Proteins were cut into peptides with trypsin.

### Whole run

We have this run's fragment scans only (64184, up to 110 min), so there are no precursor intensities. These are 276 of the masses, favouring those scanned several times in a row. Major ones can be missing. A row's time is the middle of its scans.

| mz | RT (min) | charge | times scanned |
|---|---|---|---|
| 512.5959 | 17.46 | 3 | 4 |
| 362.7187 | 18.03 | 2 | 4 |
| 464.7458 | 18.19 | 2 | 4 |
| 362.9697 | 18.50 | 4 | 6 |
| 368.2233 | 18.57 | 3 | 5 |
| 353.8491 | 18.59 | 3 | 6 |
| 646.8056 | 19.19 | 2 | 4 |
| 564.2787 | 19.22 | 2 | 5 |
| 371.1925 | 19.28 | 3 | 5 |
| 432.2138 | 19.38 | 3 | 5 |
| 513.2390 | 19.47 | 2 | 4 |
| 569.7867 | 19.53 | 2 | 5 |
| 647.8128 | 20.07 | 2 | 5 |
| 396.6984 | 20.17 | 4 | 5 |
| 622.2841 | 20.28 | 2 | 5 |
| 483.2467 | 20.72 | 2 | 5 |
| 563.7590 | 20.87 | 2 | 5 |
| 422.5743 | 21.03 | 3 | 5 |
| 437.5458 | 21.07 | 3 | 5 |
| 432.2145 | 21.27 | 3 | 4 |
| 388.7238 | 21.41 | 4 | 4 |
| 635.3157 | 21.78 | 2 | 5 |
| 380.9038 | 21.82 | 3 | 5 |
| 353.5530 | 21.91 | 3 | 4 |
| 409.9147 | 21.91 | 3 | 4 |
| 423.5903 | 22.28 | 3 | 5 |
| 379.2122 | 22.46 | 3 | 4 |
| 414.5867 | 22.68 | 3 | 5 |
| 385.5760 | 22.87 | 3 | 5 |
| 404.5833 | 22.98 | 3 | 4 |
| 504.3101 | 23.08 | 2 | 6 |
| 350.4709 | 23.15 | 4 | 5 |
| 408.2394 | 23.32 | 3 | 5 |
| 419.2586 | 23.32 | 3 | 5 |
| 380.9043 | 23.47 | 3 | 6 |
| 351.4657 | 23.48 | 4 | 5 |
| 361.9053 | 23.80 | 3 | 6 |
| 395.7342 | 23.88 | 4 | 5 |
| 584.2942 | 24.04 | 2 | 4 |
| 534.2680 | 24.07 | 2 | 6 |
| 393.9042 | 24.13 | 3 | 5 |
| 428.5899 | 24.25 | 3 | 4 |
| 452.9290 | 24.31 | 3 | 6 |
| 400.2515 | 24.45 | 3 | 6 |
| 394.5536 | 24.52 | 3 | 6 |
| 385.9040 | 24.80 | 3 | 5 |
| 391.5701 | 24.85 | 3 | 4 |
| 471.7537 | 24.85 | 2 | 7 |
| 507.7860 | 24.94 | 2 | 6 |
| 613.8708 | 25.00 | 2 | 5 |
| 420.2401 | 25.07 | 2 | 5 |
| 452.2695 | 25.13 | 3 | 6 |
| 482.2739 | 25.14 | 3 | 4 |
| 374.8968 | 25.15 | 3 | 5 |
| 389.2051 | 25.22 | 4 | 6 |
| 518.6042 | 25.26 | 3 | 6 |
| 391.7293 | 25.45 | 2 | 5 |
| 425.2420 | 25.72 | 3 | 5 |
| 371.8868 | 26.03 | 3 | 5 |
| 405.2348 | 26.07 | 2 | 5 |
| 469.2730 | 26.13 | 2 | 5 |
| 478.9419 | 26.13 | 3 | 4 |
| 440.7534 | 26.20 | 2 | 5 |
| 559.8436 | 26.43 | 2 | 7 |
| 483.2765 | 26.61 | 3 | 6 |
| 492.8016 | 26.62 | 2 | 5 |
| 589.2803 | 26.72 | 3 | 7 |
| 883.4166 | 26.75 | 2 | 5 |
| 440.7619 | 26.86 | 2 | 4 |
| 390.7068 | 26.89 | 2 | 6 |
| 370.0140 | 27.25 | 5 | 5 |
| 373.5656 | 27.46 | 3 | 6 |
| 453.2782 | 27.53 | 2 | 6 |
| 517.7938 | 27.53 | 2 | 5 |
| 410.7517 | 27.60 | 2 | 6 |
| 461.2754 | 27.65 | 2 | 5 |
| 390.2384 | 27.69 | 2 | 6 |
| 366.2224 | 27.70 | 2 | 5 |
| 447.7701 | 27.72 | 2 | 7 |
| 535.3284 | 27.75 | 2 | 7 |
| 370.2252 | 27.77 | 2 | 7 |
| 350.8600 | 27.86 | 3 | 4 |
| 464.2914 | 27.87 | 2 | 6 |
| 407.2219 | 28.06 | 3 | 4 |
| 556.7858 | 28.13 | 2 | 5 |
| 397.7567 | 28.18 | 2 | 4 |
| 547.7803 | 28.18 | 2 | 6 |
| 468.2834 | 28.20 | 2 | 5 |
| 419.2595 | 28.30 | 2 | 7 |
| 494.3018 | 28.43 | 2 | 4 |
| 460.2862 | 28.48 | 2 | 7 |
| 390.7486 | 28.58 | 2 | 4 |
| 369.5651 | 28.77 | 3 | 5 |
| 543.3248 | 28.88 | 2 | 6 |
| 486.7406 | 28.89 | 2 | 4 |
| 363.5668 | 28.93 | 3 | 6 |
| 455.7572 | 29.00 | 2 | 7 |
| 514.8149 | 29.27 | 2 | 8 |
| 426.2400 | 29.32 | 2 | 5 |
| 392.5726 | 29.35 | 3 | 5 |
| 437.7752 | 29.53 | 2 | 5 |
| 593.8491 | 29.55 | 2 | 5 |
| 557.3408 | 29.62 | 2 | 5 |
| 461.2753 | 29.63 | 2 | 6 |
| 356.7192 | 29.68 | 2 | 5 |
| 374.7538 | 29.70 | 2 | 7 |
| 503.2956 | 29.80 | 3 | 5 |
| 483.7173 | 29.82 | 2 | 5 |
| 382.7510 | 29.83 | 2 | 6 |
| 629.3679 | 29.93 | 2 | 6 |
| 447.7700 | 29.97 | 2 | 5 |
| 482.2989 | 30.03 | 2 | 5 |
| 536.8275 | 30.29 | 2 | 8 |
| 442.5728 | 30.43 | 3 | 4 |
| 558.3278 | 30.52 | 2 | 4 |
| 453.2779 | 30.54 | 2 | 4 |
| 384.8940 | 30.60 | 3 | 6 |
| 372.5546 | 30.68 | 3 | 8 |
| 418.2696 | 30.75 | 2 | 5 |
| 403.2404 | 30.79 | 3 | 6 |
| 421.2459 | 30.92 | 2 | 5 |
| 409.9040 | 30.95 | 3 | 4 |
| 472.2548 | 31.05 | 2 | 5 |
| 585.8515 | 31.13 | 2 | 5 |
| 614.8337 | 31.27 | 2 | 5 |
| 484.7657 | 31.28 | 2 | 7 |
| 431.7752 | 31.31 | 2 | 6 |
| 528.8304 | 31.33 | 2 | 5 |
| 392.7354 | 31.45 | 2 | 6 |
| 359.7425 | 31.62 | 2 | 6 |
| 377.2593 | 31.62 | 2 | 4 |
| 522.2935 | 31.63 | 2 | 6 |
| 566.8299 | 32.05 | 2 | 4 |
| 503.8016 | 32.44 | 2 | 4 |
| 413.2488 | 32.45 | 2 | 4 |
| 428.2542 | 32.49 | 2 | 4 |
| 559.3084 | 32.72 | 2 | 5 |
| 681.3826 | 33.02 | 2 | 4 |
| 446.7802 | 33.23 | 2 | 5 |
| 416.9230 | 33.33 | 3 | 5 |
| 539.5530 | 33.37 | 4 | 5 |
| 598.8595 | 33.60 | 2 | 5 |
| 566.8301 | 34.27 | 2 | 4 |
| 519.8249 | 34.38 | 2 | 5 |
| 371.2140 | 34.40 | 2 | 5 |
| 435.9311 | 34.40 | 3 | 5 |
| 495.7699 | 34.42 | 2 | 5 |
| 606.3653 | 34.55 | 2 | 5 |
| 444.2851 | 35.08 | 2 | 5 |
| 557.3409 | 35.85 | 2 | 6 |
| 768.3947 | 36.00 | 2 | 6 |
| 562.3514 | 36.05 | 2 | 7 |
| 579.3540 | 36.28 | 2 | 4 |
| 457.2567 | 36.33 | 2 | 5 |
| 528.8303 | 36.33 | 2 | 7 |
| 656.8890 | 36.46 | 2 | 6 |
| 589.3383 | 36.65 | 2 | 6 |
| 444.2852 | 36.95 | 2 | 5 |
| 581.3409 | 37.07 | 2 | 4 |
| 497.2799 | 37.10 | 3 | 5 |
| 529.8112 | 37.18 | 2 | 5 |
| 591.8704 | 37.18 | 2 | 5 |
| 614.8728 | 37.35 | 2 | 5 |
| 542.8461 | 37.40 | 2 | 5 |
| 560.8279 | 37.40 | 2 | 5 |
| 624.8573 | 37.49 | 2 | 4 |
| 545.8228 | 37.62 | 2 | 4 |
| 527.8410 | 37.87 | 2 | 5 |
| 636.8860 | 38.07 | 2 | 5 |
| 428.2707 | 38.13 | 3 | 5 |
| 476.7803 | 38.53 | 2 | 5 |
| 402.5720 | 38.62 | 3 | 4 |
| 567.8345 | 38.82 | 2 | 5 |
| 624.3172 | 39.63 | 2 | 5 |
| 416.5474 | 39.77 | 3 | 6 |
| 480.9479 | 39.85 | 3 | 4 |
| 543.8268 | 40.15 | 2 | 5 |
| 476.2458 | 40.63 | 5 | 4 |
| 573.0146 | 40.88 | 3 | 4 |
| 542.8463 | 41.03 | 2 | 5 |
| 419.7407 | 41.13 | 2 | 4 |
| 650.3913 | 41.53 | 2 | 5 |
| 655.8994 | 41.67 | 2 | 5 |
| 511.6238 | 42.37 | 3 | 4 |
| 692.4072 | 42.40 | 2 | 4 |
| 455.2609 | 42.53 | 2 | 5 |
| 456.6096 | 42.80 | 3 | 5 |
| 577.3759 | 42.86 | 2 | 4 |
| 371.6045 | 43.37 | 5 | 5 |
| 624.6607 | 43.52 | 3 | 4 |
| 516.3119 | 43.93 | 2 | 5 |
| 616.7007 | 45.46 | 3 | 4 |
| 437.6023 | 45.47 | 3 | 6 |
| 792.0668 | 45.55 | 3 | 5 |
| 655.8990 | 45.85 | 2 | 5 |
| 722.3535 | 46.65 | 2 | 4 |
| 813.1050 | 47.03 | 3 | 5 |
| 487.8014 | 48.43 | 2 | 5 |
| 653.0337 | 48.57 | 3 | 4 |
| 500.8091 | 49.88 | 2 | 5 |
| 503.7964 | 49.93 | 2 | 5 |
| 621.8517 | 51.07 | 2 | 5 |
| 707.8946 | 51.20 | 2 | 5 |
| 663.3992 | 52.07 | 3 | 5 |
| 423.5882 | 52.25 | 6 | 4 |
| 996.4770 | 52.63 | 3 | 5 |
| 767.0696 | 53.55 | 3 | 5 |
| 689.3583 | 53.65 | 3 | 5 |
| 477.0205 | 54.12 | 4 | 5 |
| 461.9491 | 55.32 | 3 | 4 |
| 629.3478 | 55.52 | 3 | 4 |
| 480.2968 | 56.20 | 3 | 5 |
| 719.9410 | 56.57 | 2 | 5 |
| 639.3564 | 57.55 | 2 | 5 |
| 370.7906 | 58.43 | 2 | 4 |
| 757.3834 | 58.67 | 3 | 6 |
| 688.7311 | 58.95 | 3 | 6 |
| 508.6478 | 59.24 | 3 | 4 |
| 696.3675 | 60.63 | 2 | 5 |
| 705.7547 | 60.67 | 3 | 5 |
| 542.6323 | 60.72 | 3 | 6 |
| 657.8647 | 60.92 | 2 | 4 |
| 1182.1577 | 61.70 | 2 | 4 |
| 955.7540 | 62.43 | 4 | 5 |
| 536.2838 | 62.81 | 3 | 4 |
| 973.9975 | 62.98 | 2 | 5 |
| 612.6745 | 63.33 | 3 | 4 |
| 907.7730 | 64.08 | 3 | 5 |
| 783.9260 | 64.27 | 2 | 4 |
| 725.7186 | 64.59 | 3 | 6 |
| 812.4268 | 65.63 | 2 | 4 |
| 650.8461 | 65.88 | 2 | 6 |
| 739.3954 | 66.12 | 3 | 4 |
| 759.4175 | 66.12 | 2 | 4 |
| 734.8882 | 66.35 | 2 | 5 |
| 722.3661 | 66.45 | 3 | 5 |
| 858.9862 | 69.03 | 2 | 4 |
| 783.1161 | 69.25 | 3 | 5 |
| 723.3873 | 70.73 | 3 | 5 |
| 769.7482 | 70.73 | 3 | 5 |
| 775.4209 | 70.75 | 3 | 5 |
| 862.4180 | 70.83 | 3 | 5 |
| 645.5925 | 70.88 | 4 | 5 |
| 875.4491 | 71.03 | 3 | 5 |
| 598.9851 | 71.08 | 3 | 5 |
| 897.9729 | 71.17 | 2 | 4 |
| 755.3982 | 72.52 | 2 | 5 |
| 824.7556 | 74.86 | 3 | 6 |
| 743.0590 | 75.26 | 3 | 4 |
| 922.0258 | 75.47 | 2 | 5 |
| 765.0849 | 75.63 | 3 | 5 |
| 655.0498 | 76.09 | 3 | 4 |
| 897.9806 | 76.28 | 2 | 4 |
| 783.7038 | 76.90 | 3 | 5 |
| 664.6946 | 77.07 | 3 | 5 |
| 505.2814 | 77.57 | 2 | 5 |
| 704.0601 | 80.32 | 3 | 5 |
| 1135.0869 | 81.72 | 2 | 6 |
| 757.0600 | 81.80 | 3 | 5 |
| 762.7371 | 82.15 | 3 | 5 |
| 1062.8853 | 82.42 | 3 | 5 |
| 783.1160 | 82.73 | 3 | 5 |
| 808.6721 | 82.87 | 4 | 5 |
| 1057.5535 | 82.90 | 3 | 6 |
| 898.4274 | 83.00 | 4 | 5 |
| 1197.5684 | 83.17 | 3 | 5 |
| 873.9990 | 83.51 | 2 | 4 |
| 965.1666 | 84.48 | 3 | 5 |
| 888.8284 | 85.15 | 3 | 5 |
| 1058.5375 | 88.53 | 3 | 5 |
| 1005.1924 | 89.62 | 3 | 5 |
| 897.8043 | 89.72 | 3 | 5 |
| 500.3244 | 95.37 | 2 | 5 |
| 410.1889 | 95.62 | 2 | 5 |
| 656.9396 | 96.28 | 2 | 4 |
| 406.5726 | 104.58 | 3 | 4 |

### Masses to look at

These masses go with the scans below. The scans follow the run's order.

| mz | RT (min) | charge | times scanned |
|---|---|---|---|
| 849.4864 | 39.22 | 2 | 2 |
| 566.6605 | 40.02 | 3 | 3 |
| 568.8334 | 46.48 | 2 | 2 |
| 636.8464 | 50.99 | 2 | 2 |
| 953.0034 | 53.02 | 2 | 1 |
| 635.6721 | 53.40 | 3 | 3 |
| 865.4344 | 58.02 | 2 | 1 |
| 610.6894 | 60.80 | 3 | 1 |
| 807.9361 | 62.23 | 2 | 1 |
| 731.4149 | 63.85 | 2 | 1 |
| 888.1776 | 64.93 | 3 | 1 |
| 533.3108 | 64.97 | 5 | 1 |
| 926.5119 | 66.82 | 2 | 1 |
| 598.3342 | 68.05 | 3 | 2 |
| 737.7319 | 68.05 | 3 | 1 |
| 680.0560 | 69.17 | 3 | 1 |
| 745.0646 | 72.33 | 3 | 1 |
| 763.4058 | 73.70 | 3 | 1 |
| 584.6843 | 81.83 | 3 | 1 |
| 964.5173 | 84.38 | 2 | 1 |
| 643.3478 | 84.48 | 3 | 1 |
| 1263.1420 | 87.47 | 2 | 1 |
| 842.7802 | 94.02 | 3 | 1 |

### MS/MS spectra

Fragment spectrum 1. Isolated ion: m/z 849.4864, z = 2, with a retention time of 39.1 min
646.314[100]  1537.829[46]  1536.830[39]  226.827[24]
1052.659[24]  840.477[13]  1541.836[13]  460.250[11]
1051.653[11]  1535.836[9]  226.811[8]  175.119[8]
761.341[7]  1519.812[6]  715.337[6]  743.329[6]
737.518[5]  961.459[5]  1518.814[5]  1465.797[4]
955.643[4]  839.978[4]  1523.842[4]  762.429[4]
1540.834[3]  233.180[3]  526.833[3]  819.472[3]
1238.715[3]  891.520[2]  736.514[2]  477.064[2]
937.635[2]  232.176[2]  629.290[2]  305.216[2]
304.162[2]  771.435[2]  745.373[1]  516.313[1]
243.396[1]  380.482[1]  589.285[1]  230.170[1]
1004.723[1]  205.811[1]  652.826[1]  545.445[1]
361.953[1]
Peak identities:
m/z 175.119: y1
m/z 304.162: y2
m/z 460.250: y4
m/z 646.314: y6
m/z 761.341: y7
m/z 961.459: y9
m/z 737.518: b1
m/z 937.635: b3
m/z 1052.659: b4
m/z 1238.715: b6
m/z 1523.842: b9
m/z 762.429: b9++
m/z 629.290: y6-NH3
m/z 743.329: y7-H2O
m/z 840.477: precursor-H2O++
m/z 305.216: intact tag
Leading candidate: (tmtpro)-K(tmtpro)ISN(deam)GEGVER (confidence 0.99)

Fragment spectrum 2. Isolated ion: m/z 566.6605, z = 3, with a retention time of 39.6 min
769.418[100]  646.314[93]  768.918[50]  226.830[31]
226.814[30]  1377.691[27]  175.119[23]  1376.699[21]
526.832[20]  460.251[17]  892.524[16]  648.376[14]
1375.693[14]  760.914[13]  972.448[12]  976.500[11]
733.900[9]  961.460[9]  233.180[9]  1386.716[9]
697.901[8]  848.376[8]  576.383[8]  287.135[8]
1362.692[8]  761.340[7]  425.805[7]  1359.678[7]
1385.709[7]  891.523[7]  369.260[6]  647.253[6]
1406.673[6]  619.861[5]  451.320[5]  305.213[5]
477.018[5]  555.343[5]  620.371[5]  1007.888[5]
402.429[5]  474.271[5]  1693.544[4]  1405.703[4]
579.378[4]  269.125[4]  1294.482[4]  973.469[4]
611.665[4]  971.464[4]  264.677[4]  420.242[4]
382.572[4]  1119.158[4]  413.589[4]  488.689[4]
The same neutral mass as scan 1, at another charge. The peaks in common include that scan's y1, y4, y6, y7 and y9.
Peak identities:
m/z 175.119: y1
m/z 460.251: y4
m/z 646.314: y6
m/z 761.340: y7
m/z 848.376: y8
m/z 961.460: y9
m/z 369.260: b1++
m/z 425.805: b2++
m/z 526.832: b4++
m/z 555.343: b5++
m/z 619.861: b6++
m/z 648.376: b7++
m/z 697.901: b8++
m/z 287.135: y2-NH3
m/z 305.213: intact tag
Leading candidate: (tmtpro)-K(tmtpro)ISN(deam)GEGVER (confidence 0.99)

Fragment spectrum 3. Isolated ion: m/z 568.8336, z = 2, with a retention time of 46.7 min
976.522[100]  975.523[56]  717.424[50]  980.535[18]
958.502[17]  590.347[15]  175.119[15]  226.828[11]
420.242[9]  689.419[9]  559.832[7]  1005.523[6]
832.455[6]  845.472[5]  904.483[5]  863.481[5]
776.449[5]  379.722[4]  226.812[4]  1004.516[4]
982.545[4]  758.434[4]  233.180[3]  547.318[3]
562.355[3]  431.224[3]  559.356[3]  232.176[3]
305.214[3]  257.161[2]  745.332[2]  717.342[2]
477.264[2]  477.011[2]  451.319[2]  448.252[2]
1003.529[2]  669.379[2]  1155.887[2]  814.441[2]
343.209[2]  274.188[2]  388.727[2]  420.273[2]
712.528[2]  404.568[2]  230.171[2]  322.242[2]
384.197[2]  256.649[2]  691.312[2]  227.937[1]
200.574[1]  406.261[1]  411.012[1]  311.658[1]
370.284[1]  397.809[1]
Peak identities: no assignments
Leading candidate: not identified

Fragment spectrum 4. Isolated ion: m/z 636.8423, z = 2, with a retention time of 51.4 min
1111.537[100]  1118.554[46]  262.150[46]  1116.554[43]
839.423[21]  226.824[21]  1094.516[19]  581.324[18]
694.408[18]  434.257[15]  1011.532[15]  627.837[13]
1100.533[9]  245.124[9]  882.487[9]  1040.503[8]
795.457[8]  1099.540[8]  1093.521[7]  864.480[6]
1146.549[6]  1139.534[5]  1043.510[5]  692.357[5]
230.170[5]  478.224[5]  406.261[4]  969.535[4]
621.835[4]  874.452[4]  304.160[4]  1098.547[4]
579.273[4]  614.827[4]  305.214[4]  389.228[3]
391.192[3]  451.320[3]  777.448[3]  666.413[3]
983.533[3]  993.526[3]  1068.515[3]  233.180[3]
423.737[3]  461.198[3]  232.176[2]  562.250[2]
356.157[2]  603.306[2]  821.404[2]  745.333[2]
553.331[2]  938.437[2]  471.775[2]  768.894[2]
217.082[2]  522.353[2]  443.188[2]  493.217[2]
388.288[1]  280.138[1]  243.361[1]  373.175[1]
Peak identities:
m/z 262.150: y2
m/z 391.192: y3
m/z 478.224: y4
m/z 579.273: y5
m/z 692.357: y6
m/z 839.423: y7
m/z 434.257: b1
m/z 581.324: b2
m/z 694.408: b3
m/z 795.457: b4
m/z 882.487: b5
m/z 1011.532: b6
m/z 245.124: y2-NH3
m/z 461.198: y4-NH3
m/z 562.250: y5-NH3
m/z 777.448: b4-H2O
m/z 864.480: b5-H2O
m/z 993.526: b6-H2O
m/z 406.261: a1
m/z 553.331: a2
m/z 666.413: a3
m/z 983.533: a6
m/z 627.837: precursor-H2O++
m/z 305.214: intact tag
Leading candidate: (tmtpro)-EFLTSESR (confidence 0.99)

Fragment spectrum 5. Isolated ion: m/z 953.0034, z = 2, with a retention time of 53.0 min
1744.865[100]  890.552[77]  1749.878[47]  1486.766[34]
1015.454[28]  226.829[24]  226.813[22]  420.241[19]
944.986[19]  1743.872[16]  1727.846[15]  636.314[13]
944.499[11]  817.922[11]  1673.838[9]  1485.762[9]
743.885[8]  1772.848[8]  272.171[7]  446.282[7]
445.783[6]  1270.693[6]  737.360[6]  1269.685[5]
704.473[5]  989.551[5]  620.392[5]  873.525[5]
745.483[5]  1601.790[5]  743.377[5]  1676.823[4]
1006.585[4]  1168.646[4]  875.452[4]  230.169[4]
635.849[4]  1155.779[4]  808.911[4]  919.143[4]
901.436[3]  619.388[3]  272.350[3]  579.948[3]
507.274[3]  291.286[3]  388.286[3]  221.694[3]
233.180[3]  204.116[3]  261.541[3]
Peak identities:
m/z 272.171: y2
m/z 704.473: y3
m/z 890.552: y4
m/z 1168.646: y6
m/z 1269.685: y7
m/z 1485.762: y9
m/z 743.377: y9++
m/z 420.241: b1
m/z 507.274: b2
m/z 636.314: b3
m/z 737.360: b4
m/z 1015.454: b6
m/z 873.525: y4-NH3
m/z 808.911: b8-NH3++
m/z 944.499: precursor-NH3++
m/z 743.885: y9++ isotope
m/z 1270.693: y7 isotope
Leading candidate: (tmtpro)-DSETYDWK(tmtpro)PR (confidence 0.99)

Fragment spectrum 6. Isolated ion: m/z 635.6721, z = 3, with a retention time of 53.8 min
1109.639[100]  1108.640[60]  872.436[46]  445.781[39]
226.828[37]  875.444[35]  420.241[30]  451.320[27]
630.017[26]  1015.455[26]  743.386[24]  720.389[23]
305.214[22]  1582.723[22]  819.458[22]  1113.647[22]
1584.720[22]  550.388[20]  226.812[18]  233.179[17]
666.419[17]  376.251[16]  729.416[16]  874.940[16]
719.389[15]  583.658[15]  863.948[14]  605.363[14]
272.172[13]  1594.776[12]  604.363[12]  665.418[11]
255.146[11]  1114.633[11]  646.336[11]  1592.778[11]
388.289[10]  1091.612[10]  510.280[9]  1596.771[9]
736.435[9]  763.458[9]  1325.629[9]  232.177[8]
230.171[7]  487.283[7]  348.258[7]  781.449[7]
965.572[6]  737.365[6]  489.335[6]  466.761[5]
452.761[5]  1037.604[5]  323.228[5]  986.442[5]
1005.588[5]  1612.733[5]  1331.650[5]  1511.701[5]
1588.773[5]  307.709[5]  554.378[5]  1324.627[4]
The same neutral mass as scan 5, in a different charge state. Recurring here: scan 5's b1, b4, b6, y2 and y9++.
Peak identities:
m/z 272.172: y2
m/z 445.781: y4++
m/z 1005.588: y5
m/z 743.386: y9++
m/z 420.241: b1
m/z 737.365: b4
m/z 1015.455: b6
m/z 255.146: y2-NH3
m/z 305.214: intact tag
Leading candidate: (tmtpro)-DSETYDWK(tmtpro)PR (confidence 0.90)

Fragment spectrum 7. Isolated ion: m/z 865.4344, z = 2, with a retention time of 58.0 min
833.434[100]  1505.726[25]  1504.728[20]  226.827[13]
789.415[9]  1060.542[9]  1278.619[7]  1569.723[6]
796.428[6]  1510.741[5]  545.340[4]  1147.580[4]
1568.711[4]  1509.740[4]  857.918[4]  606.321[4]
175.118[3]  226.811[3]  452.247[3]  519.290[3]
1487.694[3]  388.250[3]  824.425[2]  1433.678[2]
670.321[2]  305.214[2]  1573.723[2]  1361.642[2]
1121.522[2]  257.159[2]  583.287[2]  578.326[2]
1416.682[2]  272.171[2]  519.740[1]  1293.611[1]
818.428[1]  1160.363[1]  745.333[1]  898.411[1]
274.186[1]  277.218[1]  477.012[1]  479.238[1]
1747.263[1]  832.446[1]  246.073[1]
Peak identities:
m/z 175.118: y1
m/z 274.186: y2
m/z 545.340: y5
m/z 832.446: y8
m/z 1060.542: y10
m/z 1147.580: y11
m/z 1278.619: y12
m/z 452.247: b1
m/z 583.287: b2
m/z 670.321: b3
m/z 898.411: b5
m/z 257.159: y2-NH3
m/z 519.290: b2-CH4SO
m/z 606.321: b3-CH4SO
m/z 1121.522: b8-CH4SO
m/z 1293.611: b10-CH4SO
m/z 833.434: precursor-CH4SO++
m/z 305.214: intact tag
Leading candidate: (tmtpro)-M(ox)MSPMSAEATVVR (confidence 0.90)

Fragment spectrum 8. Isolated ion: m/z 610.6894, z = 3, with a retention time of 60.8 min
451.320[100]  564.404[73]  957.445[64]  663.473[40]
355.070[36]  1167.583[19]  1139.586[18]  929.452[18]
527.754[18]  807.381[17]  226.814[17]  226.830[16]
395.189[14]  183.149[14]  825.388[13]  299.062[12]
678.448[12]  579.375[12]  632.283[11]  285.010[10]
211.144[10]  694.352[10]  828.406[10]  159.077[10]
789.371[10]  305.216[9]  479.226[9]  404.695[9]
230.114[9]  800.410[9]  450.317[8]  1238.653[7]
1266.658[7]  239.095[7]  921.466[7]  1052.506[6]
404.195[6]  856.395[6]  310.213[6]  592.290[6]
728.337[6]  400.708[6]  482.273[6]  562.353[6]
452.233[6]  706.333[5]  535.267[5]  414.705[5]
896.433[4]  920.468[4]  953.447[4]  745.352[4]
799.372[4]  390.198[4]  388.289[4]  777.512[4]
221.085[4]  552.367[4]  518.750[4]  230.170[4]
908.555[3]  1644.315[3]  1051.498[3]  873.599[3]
Peak identities:
m/z 451.320: y1
m/z 564.404: y2
m/z 663.473: y3
m/z 159.077: b2
m/z 230.114: b3
m/z 632.283: b6
m/z 828.406: b8
m/z 414.705: b8++
m/z 957.445: b9
m/z 479.226: b9++
m/z 527.754: b10++
m/z 1167.583: b11
m/z 1266.658: b12
m/z 518.750: b10-H2O++
m/z 800.410: a8
m/z 929.452: a9
m/z 1139.586: a11
m/z 1238.653: a12
m/z 183.149: int. PI-CO
m/z 211.144: int. PI
m/z 310.213: int. PIV
m/z 482.273: int. RPVE
m/z 305.216: intact tag
Leading candidate: TGAMDRPVEPIVIK(tmtpro) (confidence 0.99)

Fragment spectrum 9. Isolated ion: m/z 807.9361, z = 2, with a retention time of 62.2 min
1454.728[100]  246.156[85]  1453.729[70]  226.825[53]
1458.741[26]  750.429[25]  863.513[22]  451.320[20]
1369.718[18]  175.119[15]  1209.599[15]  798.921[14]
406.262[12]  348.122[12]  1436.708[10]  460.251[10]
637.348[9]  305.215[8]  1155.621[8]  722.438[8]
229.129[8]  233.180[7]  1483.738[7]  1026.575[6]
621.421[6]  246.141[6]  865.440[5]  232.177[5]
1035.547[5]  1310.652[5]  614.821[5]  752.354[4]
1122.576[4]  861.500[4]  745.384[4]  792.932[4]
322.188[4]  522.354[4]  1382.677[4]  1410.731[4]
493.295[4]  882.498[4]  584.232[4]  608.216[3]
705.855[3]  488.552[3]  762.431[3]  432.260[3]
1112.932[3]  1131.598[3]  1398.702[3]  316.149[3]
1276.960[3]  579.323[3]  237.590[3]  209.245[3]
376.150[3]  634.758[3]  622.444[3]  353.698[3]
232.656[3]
Peak identities:
m/z 175.119: y1
m/z 246.156: y2
m/z 460.251: y4
m/z 752.354: y6
m/z 865.440: y7
m/z 1035.547: y9
m/z 1122.576: y10
m/z 1209.599: y11
m/z 406.262: b1
m/z 493.295: b2
m/z 637.348: b4
m/z 750.429: b5
m/z 863.513: b6
m/z 1026.575: b7
m/z 1155.621: b8
m/z 1369.718: b10
m/z 229.129: y2-NH3
m/z 722.438: a5
m/z 305.215: intact tag
Leading candidate: (tmtpro)-TSSGILYEVDAR (confidence 0.99)

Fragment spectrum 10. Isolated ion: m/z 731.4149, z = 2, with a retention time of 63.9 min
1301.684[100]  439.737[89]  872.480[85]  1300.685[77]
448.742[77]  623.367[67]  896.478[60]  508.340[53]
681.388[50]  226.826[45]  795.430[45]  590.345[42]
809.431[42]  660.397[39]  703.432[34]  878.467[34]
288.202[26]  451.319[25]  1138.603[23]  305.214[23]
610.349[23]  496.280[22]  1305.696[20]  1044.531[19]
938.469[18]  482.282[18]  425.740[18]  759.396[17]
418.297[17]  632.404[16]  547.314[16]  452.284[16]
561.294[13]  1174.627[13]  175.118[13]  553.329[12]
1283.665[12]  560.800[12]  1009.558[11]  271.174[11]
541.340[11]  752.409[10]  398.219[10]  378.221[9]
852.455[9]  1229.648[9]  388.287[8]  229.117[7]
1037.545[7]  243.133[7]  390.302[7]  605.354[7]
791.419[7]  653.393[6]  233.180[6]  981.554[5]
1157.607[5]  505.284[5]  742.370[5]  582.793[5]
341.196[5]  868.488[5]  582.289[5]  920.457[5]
Peak identities:
m/z 175.118: y1
m/z 288.202: y2
m/z 759.396: y7
m/z 872.480: y8
m/z 1044.531: y10
m/z 418.297: b1
m/z 590.345: b3
m/z 703.432: b4
m/z 1174.627: b9
m/z 271.174: y2-NH3
m/z 742.370: y7-NH3
m/z 390.302: a1
m/z 305.214: intact tag
Leading candidate: (tmtpro)-LGDIEADGVIR (confidence 0.98)

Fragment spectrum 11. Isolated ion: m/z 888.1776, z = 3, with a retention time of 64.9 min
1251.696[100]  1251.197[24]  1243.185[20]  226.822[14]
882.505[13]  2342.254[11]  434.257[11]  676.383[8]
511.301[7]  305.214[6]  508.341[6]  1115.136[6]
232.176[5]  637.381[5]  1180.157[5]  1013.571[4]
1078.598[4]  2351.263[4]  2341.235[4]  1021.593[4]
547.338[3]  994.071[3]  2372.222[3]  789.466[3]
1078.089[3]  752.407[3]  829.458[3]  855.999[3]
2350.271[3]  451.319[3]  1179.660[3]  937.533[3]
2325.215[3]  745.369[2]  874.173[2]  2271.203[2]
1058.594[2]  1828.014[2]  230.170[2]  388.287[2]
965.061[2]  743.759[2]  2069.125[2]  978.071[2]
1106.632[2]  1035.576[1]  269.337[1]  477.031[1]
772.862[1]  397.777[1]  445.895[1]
Peak identities:
m/z 451.319: y1
m/z 508.341: y2
m/z 637.381: y3
m/z 752.407: y4
m/z 1021.593: y6
m/z 511.301: y6++
m/z 855.999: y9++
m/z 937.533: y10++
m/z 994.071: y11++
m/z 1058.594: y12++
m/z 1115.136: y13++
m/z 743.759: y13+++
m/z 434.257: b1
m/z 547.338: b2
m/z 676.383: b3
m/z 789.466: b4
m/z 1013.571: b11++
m/z 1078.089: b12++
m/z 1106.632: y13-NH3++
m/z 882.505: precursor-NH3+++
m/z 305.214: intact tag
m/z 1078.598: b12++ isotope
Leading candidate: (tmtpro)-EIEIYK(tmtpro)QELRDEGK(tmtpro) (confidence 0.99)

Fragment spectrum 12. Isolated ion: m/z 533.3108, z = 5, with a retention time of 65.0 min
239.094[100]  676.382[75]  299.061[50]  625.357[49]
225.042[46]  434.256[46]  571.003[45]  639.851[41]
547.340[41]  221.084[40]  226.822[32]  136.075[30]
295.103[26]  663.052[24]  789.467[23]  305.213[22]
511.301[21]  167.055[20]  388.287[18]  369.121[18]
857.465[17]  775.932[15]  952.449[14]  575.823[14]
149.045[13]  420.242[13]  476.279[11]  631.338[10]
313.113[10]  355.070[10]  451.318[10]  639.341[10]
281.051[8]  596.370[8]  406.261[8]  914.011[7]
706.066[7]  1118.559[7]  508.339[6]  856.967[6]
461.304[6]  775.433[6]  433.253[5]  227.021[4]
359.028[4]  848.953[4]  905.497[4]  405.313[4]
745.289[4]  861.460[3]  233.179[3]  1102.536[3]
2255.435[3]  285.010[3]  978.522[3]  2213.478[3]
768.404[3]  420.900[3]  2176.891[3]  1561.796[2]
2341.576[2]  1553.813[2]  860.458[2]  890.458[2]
The same neutral mass as scan 11, in a different charge state and at about the same time. The peaks in common include that scan's b1, b2, b3, b4, y1, y2 and y6++.
Peak identities:
m/z 451.318: y1
m/z 508.339: y2
m/z 511.301: y6++
m/z 575.823: y7++
m/z 639.851: y8++
m/z 571.003: y9+++
m/z 625.357: y10+++
m/z 663.052: y11+++
m/z 706.066: y12+++
m/z 434.256: b1
m/z 547.340: b2
m/z 676.382: b3
m/z 789.467: b4
m/z 631.338: y8-NH3++
m/z 406.261: a1
m/z 596.370: int. YK(tmtpro)
m/z 136.075: imm(Y)
m/z 305.213: intact tag
Leading candidate: (tmtpro)-EIEIYK(tmtpro)QELRDEGK(tmtpro) (confidence 0.99)

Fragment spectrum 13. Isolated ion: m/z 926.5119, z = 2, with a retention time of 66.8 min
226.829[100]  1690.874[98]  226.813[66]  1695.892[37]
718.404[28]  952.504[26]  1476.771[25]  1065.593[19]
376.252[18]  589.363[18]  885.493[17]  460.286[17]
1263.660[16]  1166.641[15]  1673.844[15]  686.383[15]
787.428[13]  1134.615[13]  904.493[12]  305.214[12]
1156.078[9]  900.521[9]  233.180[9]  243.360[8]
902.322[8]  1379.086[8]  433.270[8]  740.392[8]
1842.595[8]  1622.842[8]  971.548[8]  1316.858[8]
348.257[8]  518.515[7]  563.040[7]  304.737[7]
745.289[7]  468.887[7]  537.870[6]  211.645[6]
Peak identities:
m/z 460.286: y4
m/z 686.383: y6
m/z 787.428: y7
m/z 900.521: y8
m/z 971.548: y9
m/z 1134.615: y10
m/z 1263.660: y11
m/z 1476.771: y14
m/z 376.252: b1
m/z 433.270: b2
m/z 589.363: b4
m/z 718.404: b5
m/z 952.504: b7
m/z 1065.593: b8
m/z 1166.641: b9
m/z 348.257: a1
m/z 305.214: intact tag
Leading candidate: (tmtpro)-AGGVEYAITPEIATR (confidence 0.99)

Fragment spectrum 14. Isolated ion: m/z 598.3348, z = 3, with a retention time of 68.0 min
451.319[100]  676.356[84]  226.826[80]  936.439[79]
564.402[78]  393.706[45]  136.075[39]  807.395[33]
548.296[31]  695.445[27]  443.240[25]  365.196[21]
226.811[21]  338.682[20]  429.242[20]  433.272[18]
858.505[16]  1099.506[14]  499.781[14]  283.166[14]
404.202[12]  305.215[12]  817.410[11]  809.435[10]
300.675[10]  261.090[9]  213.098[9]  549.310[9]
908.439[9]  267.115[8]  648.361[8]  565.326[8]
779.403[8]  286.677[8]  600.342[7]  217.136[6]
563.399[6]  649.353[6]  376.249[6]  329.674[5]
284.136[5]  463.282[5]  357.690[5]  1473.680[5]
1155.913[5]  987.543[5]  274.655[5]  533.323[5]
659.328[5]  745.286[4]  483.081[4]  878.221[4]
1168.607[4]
Peak identities:
m/z 213.098: y2
m/z 284.136: y3
m/z 376.249: b1
m/z 463.282: b2
m/z 600.342: b3
m/z 300.675: b3++
m/z 365.196: b4++
m/z 393.706: b5++
m/z 443.240: b6++
m/z 499.781: b7++
m/z 549.310: b8++
m/z 649.353: b10++
m/z 305.215: intact tag
Leading candidate: (tmtpro)-ASHEGVLVAEVIAGH (confidence 0.99)

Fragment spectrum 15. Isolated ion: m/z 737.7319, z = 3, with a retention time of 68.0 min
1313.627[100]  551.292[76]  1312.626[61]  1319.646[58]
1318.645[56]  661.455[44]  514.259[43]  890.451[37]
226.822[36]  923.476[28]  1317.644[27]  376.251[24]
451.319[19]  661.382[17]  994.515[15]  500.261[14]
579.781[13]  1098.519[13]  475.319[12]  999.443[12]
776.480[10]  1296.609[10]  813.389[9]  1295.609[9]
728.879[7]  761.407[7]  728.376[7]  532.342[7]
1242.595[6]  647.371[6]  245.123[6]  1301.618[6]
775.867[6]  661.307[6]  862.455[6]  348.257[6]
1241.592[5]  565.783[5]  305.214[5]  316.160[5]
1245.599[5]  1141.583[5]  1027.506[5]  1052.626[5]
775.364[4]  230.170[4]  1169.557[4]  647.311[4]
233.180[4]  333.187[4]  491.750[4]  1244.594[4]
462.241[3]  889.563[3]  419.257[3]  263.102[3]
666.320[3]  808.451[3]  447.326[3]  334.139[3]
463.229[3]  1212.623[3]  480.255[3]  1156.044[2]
Peak identities:
m/z 451.319: y1
m/z 661.455: y3
m/z 776.480: y4
m/z 889.563: y5
m/z 1052.626: y6
m/z 419.257: b1
m/z 532.342: b2
m/z 647.371: b3
m/z 761.407: b4
m/z 890.451: b5
m/z 1027.506: b6
m/z 514.259: b6++
m/z 579.781: b7++
m/z 661.307: b8++
m/z 775.364: b10++
m/z 862.455: a5
m/z 305.214: intact tag
m/z 775.867: b10++ isotope
Leading candidate: (tmtpro)-NIDNEHMYLDPIK(tmtpro) at M+1 (confidence 0.99)

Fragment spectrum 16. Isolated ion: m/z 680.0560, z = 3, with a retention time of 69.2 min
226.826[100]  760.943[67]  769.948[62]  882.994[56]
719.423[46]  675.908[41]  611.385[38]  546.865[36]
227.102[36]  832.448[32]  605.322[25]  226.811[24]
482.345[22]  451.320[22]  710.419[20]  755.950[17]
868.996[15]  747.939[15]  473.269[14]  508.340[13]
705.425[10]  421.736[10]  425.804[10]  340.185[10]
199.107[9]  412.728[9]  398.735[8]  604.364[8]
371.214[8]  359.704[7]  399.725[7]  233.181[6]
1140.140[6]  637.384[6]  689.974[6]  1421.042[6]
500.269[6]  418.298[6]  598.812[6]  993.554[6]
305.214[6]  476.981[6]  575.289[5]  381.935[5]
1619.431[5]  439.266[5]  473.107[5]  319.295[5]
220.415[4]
Peak identities:
m/z 500.269: y5
m/z 418.298: b1
m/z 425.804: b2++
m/z 482.345: b3++
m/z 546.865: b4++
m/z 611.385: b5++
m/z 675.908: b6++
m/z 719.423: b7++
m/z 769.948: b8++
m/z 882.994: b10++
m/z 710.419: b7-H2O++
m/z 760.943: b8-H2O++
m/z 199.107: int. TP
m/z 227.102: int. PE
m/z 340.185: int. PEI
m/z 305.214: intact tag
Leading candidate: (tmtpro)-LK(tmtpro)IEEESTPEIAA (confidence 0.99)
Likely co-fragmented peptide: (tmtpro)-GQDINLVLNEEGK(tmtpro) [z=3] - y1 451.320, y2 508.340, b3 605.322, y3 637.384, b5 832.448, y6 993.554

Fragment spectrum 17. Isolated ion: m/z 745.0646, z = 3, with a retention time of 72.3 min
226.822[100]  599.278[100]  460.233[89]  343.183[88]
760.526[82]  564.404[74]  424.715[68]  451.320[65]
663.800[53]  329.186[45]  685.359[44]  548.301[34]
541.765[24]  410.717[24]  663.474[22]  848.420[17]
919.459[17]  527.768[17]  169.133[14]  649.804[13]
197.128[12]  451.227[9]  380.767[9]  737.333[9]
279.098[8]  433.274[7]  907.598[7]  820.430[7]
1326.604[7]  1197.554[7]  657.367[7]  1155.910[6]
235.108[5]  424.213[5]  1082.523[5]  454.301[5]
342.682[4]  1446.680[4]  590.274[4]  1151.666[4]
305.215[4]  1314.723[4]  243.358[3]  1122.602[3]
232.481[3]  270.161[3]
Peak identities:
m/z 451.320: y1
m/z 564.404: y2
m/z 663.474: y3
m/z 760.526: y4
m/z 380.767: y4++
m/z 907.598: y5
m/z 454.301: y5++
m/z 1151.666: y7
m/z 1314.723: y8
m/z 433.274: b1
m/z 548.301: b2
m/z 685.359: b3
m/z 343.183: b3++
m/z 848.420: b4
m/z 424.715: b4++
m/z 919.459: b5
m/z 460.233: b5++
m/z 1082.523: b6
m/z 541.765: b6++
m/z 1197.554: b7
m/z 599.278: b7++
m/z 1326.604: b8
m/z 663.800: b8++
m/z 737.333: b9++
m/z 451.227: b5-H2O++
m/z 590.274: b7-H2O++
m/z 657.367: a3
m/z 820.430: a4
m/z 169.133: int. PV-CO
m/z 197.128: int. PV
m/z 235.108: int. YA
m/z 279.098: int. YD
m/z 305.215: intact tag
Leading candidate: (tmtpro)-QDHYAYDEFPVLK(tmtpro) (confidence 0.99)

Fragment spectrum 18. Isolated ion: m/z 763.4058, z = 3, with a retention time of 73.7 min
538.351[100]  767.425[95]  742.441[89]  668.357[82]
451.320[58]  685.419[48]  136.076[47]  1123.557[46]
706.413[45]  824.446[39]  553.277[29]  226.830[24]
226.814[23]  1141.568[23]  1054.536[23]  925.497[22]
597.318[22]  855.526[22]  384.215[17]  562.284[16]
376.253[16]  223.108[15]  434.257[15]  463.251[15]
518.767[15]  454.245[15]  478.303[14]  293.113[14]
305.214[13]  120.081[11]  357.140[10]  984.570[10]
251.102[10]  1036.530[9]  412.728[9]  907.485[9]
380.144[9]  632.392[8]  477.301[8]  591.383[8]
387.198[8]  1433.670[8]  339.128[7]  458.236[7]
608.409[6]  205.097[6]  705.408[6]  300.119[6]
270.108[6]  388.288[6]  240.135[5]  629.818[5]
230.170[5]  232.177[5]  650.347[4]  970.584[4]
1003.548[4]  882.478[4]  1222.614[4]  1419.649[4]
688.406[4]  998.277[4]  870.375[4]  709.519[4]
Peak identities:
m/z 451.320: y1
m/z 538.351: y2
m/z 685.419: y3
m/z 742.441: y4
m/z 855.526: y5
m/z 984.570: y6
m/z 434.257: b1
m/z 597.318: b2
m/z 668.357: b3
m/z 767.425: b4
m/z 824.446: b5
m/z 925.497: b6
m/z 1054.536: b7
m/z 1141.568: b8
m/z 1433.670: b10
m/z 650.347: b3-H2O
m/z 907.485: b6-H2O
m/z 1036.530: b7-H2O
m/z 1123.557: b8-H2O
m/z 205.097: int. GF
m/z 223.108: int. SY-CO
m/z 251.102: int. SY
m/z 293.113: int. YE
m/z 380.144: int. ESY
m/z 120.081: imm(F)
m/z 136.076: imm(Y)
m/z 305.214: intact tag
Leading candidate: (tmtpro)-EYAVGTESYELGFSK(tmtpro) (confidence 0.99)

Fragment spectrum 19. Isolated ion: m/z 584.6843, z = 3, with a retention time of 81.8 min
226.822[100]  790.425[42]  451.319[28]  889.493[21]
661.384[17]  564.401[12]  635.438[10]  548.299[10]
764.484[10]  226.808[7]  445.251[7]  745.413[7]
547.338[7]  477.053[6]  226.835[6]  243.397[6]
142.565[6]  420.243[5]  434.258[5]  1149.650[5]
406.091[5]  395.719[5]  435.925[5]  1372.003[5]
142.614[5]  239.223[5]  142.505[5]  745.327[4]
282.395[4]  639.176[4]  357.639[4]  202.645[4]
Peak identities:
m/z 451.319: y1
m/z 564.401: y2
m/z 635.438: y3
m/z 764.484: y4
m/z 420.243: b1
m/z 548.299: b3
m/z 661.384: b4
m/z 790.425: b5
m/z 889.493: b6
Leading candidate: (tmtpro)-N(deam)AGIEVVEALK(tmtpro) (confidence 0.99)

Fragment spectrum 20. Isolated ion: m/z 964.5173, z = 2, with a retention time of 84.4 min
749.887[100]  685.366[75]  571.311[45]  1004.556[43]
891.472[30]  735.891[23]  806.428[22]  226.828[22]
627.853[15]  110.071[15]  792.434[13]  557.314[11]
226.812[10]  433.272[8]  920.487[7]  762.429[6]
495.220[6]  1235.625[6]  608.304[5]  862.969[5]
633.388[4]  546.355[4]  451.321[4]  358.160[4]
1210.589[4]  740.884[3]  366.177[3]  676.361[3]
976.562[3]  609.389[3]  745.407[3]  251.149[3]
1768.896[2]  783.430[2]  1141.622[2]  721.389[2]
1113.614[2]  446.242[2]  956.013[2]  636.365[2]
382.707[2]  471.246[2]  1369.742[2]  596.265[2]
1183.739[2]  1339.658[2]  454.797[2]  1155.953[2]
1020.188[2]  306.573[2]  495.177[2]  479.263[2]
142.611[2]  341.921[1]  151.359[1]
Peak identities:
m/z 433.272: b1
m/z 546.355: b2
m/z 633.388: b3
m/z 762.429: b4
m/z 891.472: b5
m/z 1004.556: b6
m/z 1141.622: b7
m/z 571.311: b7++
m/z 627.853: b8++
m/z 685.366: b9++
m/z 749.887: b10++
m/z 806.428: b11++
m/z 862.969: b12++
m/z 745.407: b4-NH3
m/z 676.361: b9-H2O++
m/z 740.884: b10-H2O++
m/z 976.562: a6
m/z 1113.614: a7
m/z 251.149: int. LH
m/z 358.160: int. LDE
m/z 366.177: int. HLD
m/z 471.246: int. LDEI
m/z 479.263: int. LHLD
m/z 495.220: int. HLDE
m/z 110.071: imm(H)
Leading candidate: (tmtpro)-QISEELHLDEILNA (confidence 0.99)

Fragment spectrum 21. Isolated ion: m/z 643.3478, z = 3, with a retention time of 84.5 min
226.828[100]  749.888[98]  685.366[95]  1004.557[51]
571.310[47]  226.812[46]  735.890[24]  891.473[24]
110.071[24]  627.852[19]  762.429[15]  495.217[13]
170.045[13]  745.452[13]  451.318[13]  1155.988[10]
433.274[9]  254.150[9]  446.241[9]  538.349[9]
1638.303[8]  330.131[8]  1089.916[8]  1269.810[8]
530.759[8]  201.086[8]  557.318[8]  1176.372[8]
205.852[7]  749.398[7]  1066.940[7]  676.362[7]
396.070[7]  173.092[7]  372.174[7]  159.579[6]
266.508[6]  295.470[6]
The same neutral mass as scan 20, at another charge and at about the same time. Recurring here: that scan's b1, b4, b5, b6, b7++, b8++, b9++ and b10++.
Peak identities:
m/z 433.274: b1
m/z 762.429: b4
m/z 891.473: b5
m/z 1004.557: b6
m/z 571.310: b7++
m/z 627.852: b8++
m/z 685.366: b9++
m/z 749.888: b10++
m/z 676.362: b9-H2O++
m/z 372.174: int. EEL
m/z 495.217: int. HLDE
m/z 110.071: imm(H)
Leading candidate: (tmtpro)-QISEELHLDEILNA (confidence 0.99)

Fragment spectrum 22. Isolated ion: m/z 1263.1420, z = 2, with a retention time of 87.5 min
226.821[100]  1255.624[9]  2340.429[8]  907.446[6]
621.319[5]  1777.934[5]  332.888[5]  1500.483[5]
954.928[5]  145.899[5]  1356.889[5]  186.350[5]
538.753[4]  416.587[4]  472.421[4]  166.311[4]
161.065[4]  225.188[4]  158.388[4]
Peak identities: no assignments
Leading candidate: unknown

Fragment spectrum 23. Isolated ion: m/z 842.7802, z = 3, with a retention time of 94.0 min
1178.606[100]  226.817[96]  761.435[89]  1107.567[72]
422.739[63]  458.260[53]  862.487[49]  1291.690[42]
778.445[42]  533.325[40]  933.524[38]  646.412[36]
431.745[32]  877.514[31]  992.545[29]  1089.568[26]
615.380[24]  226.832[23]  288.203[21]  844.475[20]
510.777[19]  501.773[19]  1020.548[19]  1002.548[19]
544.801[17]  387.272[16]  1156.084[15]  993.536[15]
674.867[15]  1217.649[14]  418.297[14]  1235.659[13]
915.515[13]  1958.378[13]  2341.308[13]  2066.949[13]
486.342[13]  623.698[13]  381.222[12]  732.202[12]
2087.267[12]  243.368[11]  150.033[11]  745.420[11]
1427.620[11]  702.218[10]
Peak identities:
m/z 288.203: y2
m/z 387.272: y3
m/z 486.342: y4
m/z 615.380: y5
m/z 778.445: y6
m/z 877.514: y7
m/z 992.545: y8
m/z 1178.606: y10
m/z 1291.690: y11
m/z 418.297: b1
m/z 533.325: b2
m/z 646.412: b3
m/z 761.435: b4
m/z 862.487: b5
m/z 933.524: b6
m/z 1020.548: b7
m/z 1107.567: b8
m/z 1235.659: b9
m/z 844.475: b5-H2O
m/z 915.515: b6-H2O
m/z 1002.548: b7-H2O
m/z 1089.568: b8-H2O
m/z 1217.649: b9-H2O
Leading candidate: (tmtpro)-LDLDTASSQLADDVYEVVLR (confidence 0.99)

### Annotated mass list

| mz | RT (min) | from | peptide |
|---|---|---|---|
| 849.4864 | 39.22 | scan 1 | (tmtpro)-K(tmtpro)ISN(deam)GEGVER |
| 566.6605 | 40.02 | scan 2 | (tmtpro)-K(tmtpro)ISN(deam)GEGVER |
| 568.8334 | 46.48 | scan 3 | no label |
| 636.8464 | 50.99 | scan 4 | (tmtpro)-EFLTSESR |
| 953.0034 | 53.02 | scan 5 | (tmtpro)-DSETYDWK(tmtpro)PR |
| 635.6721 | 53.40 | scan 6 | (tmtpro)-DSETYDWK(tmtpro)PR |
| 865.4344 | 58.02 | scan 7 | (tmtpro)-M(ox)MSPMSAEATVVR |
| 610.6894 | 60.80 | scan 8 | TGAMDRPVEPIVIK(tmtpro) |
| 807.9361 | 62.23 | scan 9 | (tmtpro)-TSSGILYEVDAR |
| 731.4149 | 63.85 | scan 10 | (tmtpro)-LGDIEADGVIR |
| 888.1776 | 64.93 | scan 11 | (tmtpro)-EIEIYK(tmtpro)QELRDEGK(tmtpro) |
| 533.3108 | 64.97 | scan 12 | (tmtpro)-EIEIYK(tmtpro)QELRDEGK(tmtpro) |
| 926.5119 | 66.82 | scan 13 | (tmtpro)-AGGVEYAITPEIATR |
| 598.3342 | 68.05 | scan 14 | (tmtpro)-ASHEGVLVAEVIAGH |
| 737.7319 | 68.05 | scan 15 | (tmtpro)-NIDNEHMYLDPIK(tmtpro) at M+1 |
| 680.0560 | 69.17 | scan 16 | (tmtpro)-LK(tmtpro)IEEESTPEIAA |
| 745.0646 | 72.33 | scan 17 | (tmtpro)-QDHYAYDEFPVLK(tmtpro) |
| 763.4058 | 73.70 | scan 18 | (tmtpro)-EYAVGTESYELGFSK(tmtpro) |
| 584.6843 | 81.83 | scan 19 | (tmtpro)-N(deam)AGIEVVEALK(tmtpro) |
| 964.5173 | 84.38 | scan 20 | (tmtpro)-QISEELHLDEILNA |
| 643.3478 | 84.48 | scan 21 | (tmtpro)-QISEELHLDEILNA |
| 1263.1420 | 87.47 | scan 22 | no label |
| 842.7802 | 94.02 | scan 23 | (tmtpro)-LDLDTASSQLADDVYEVVLR |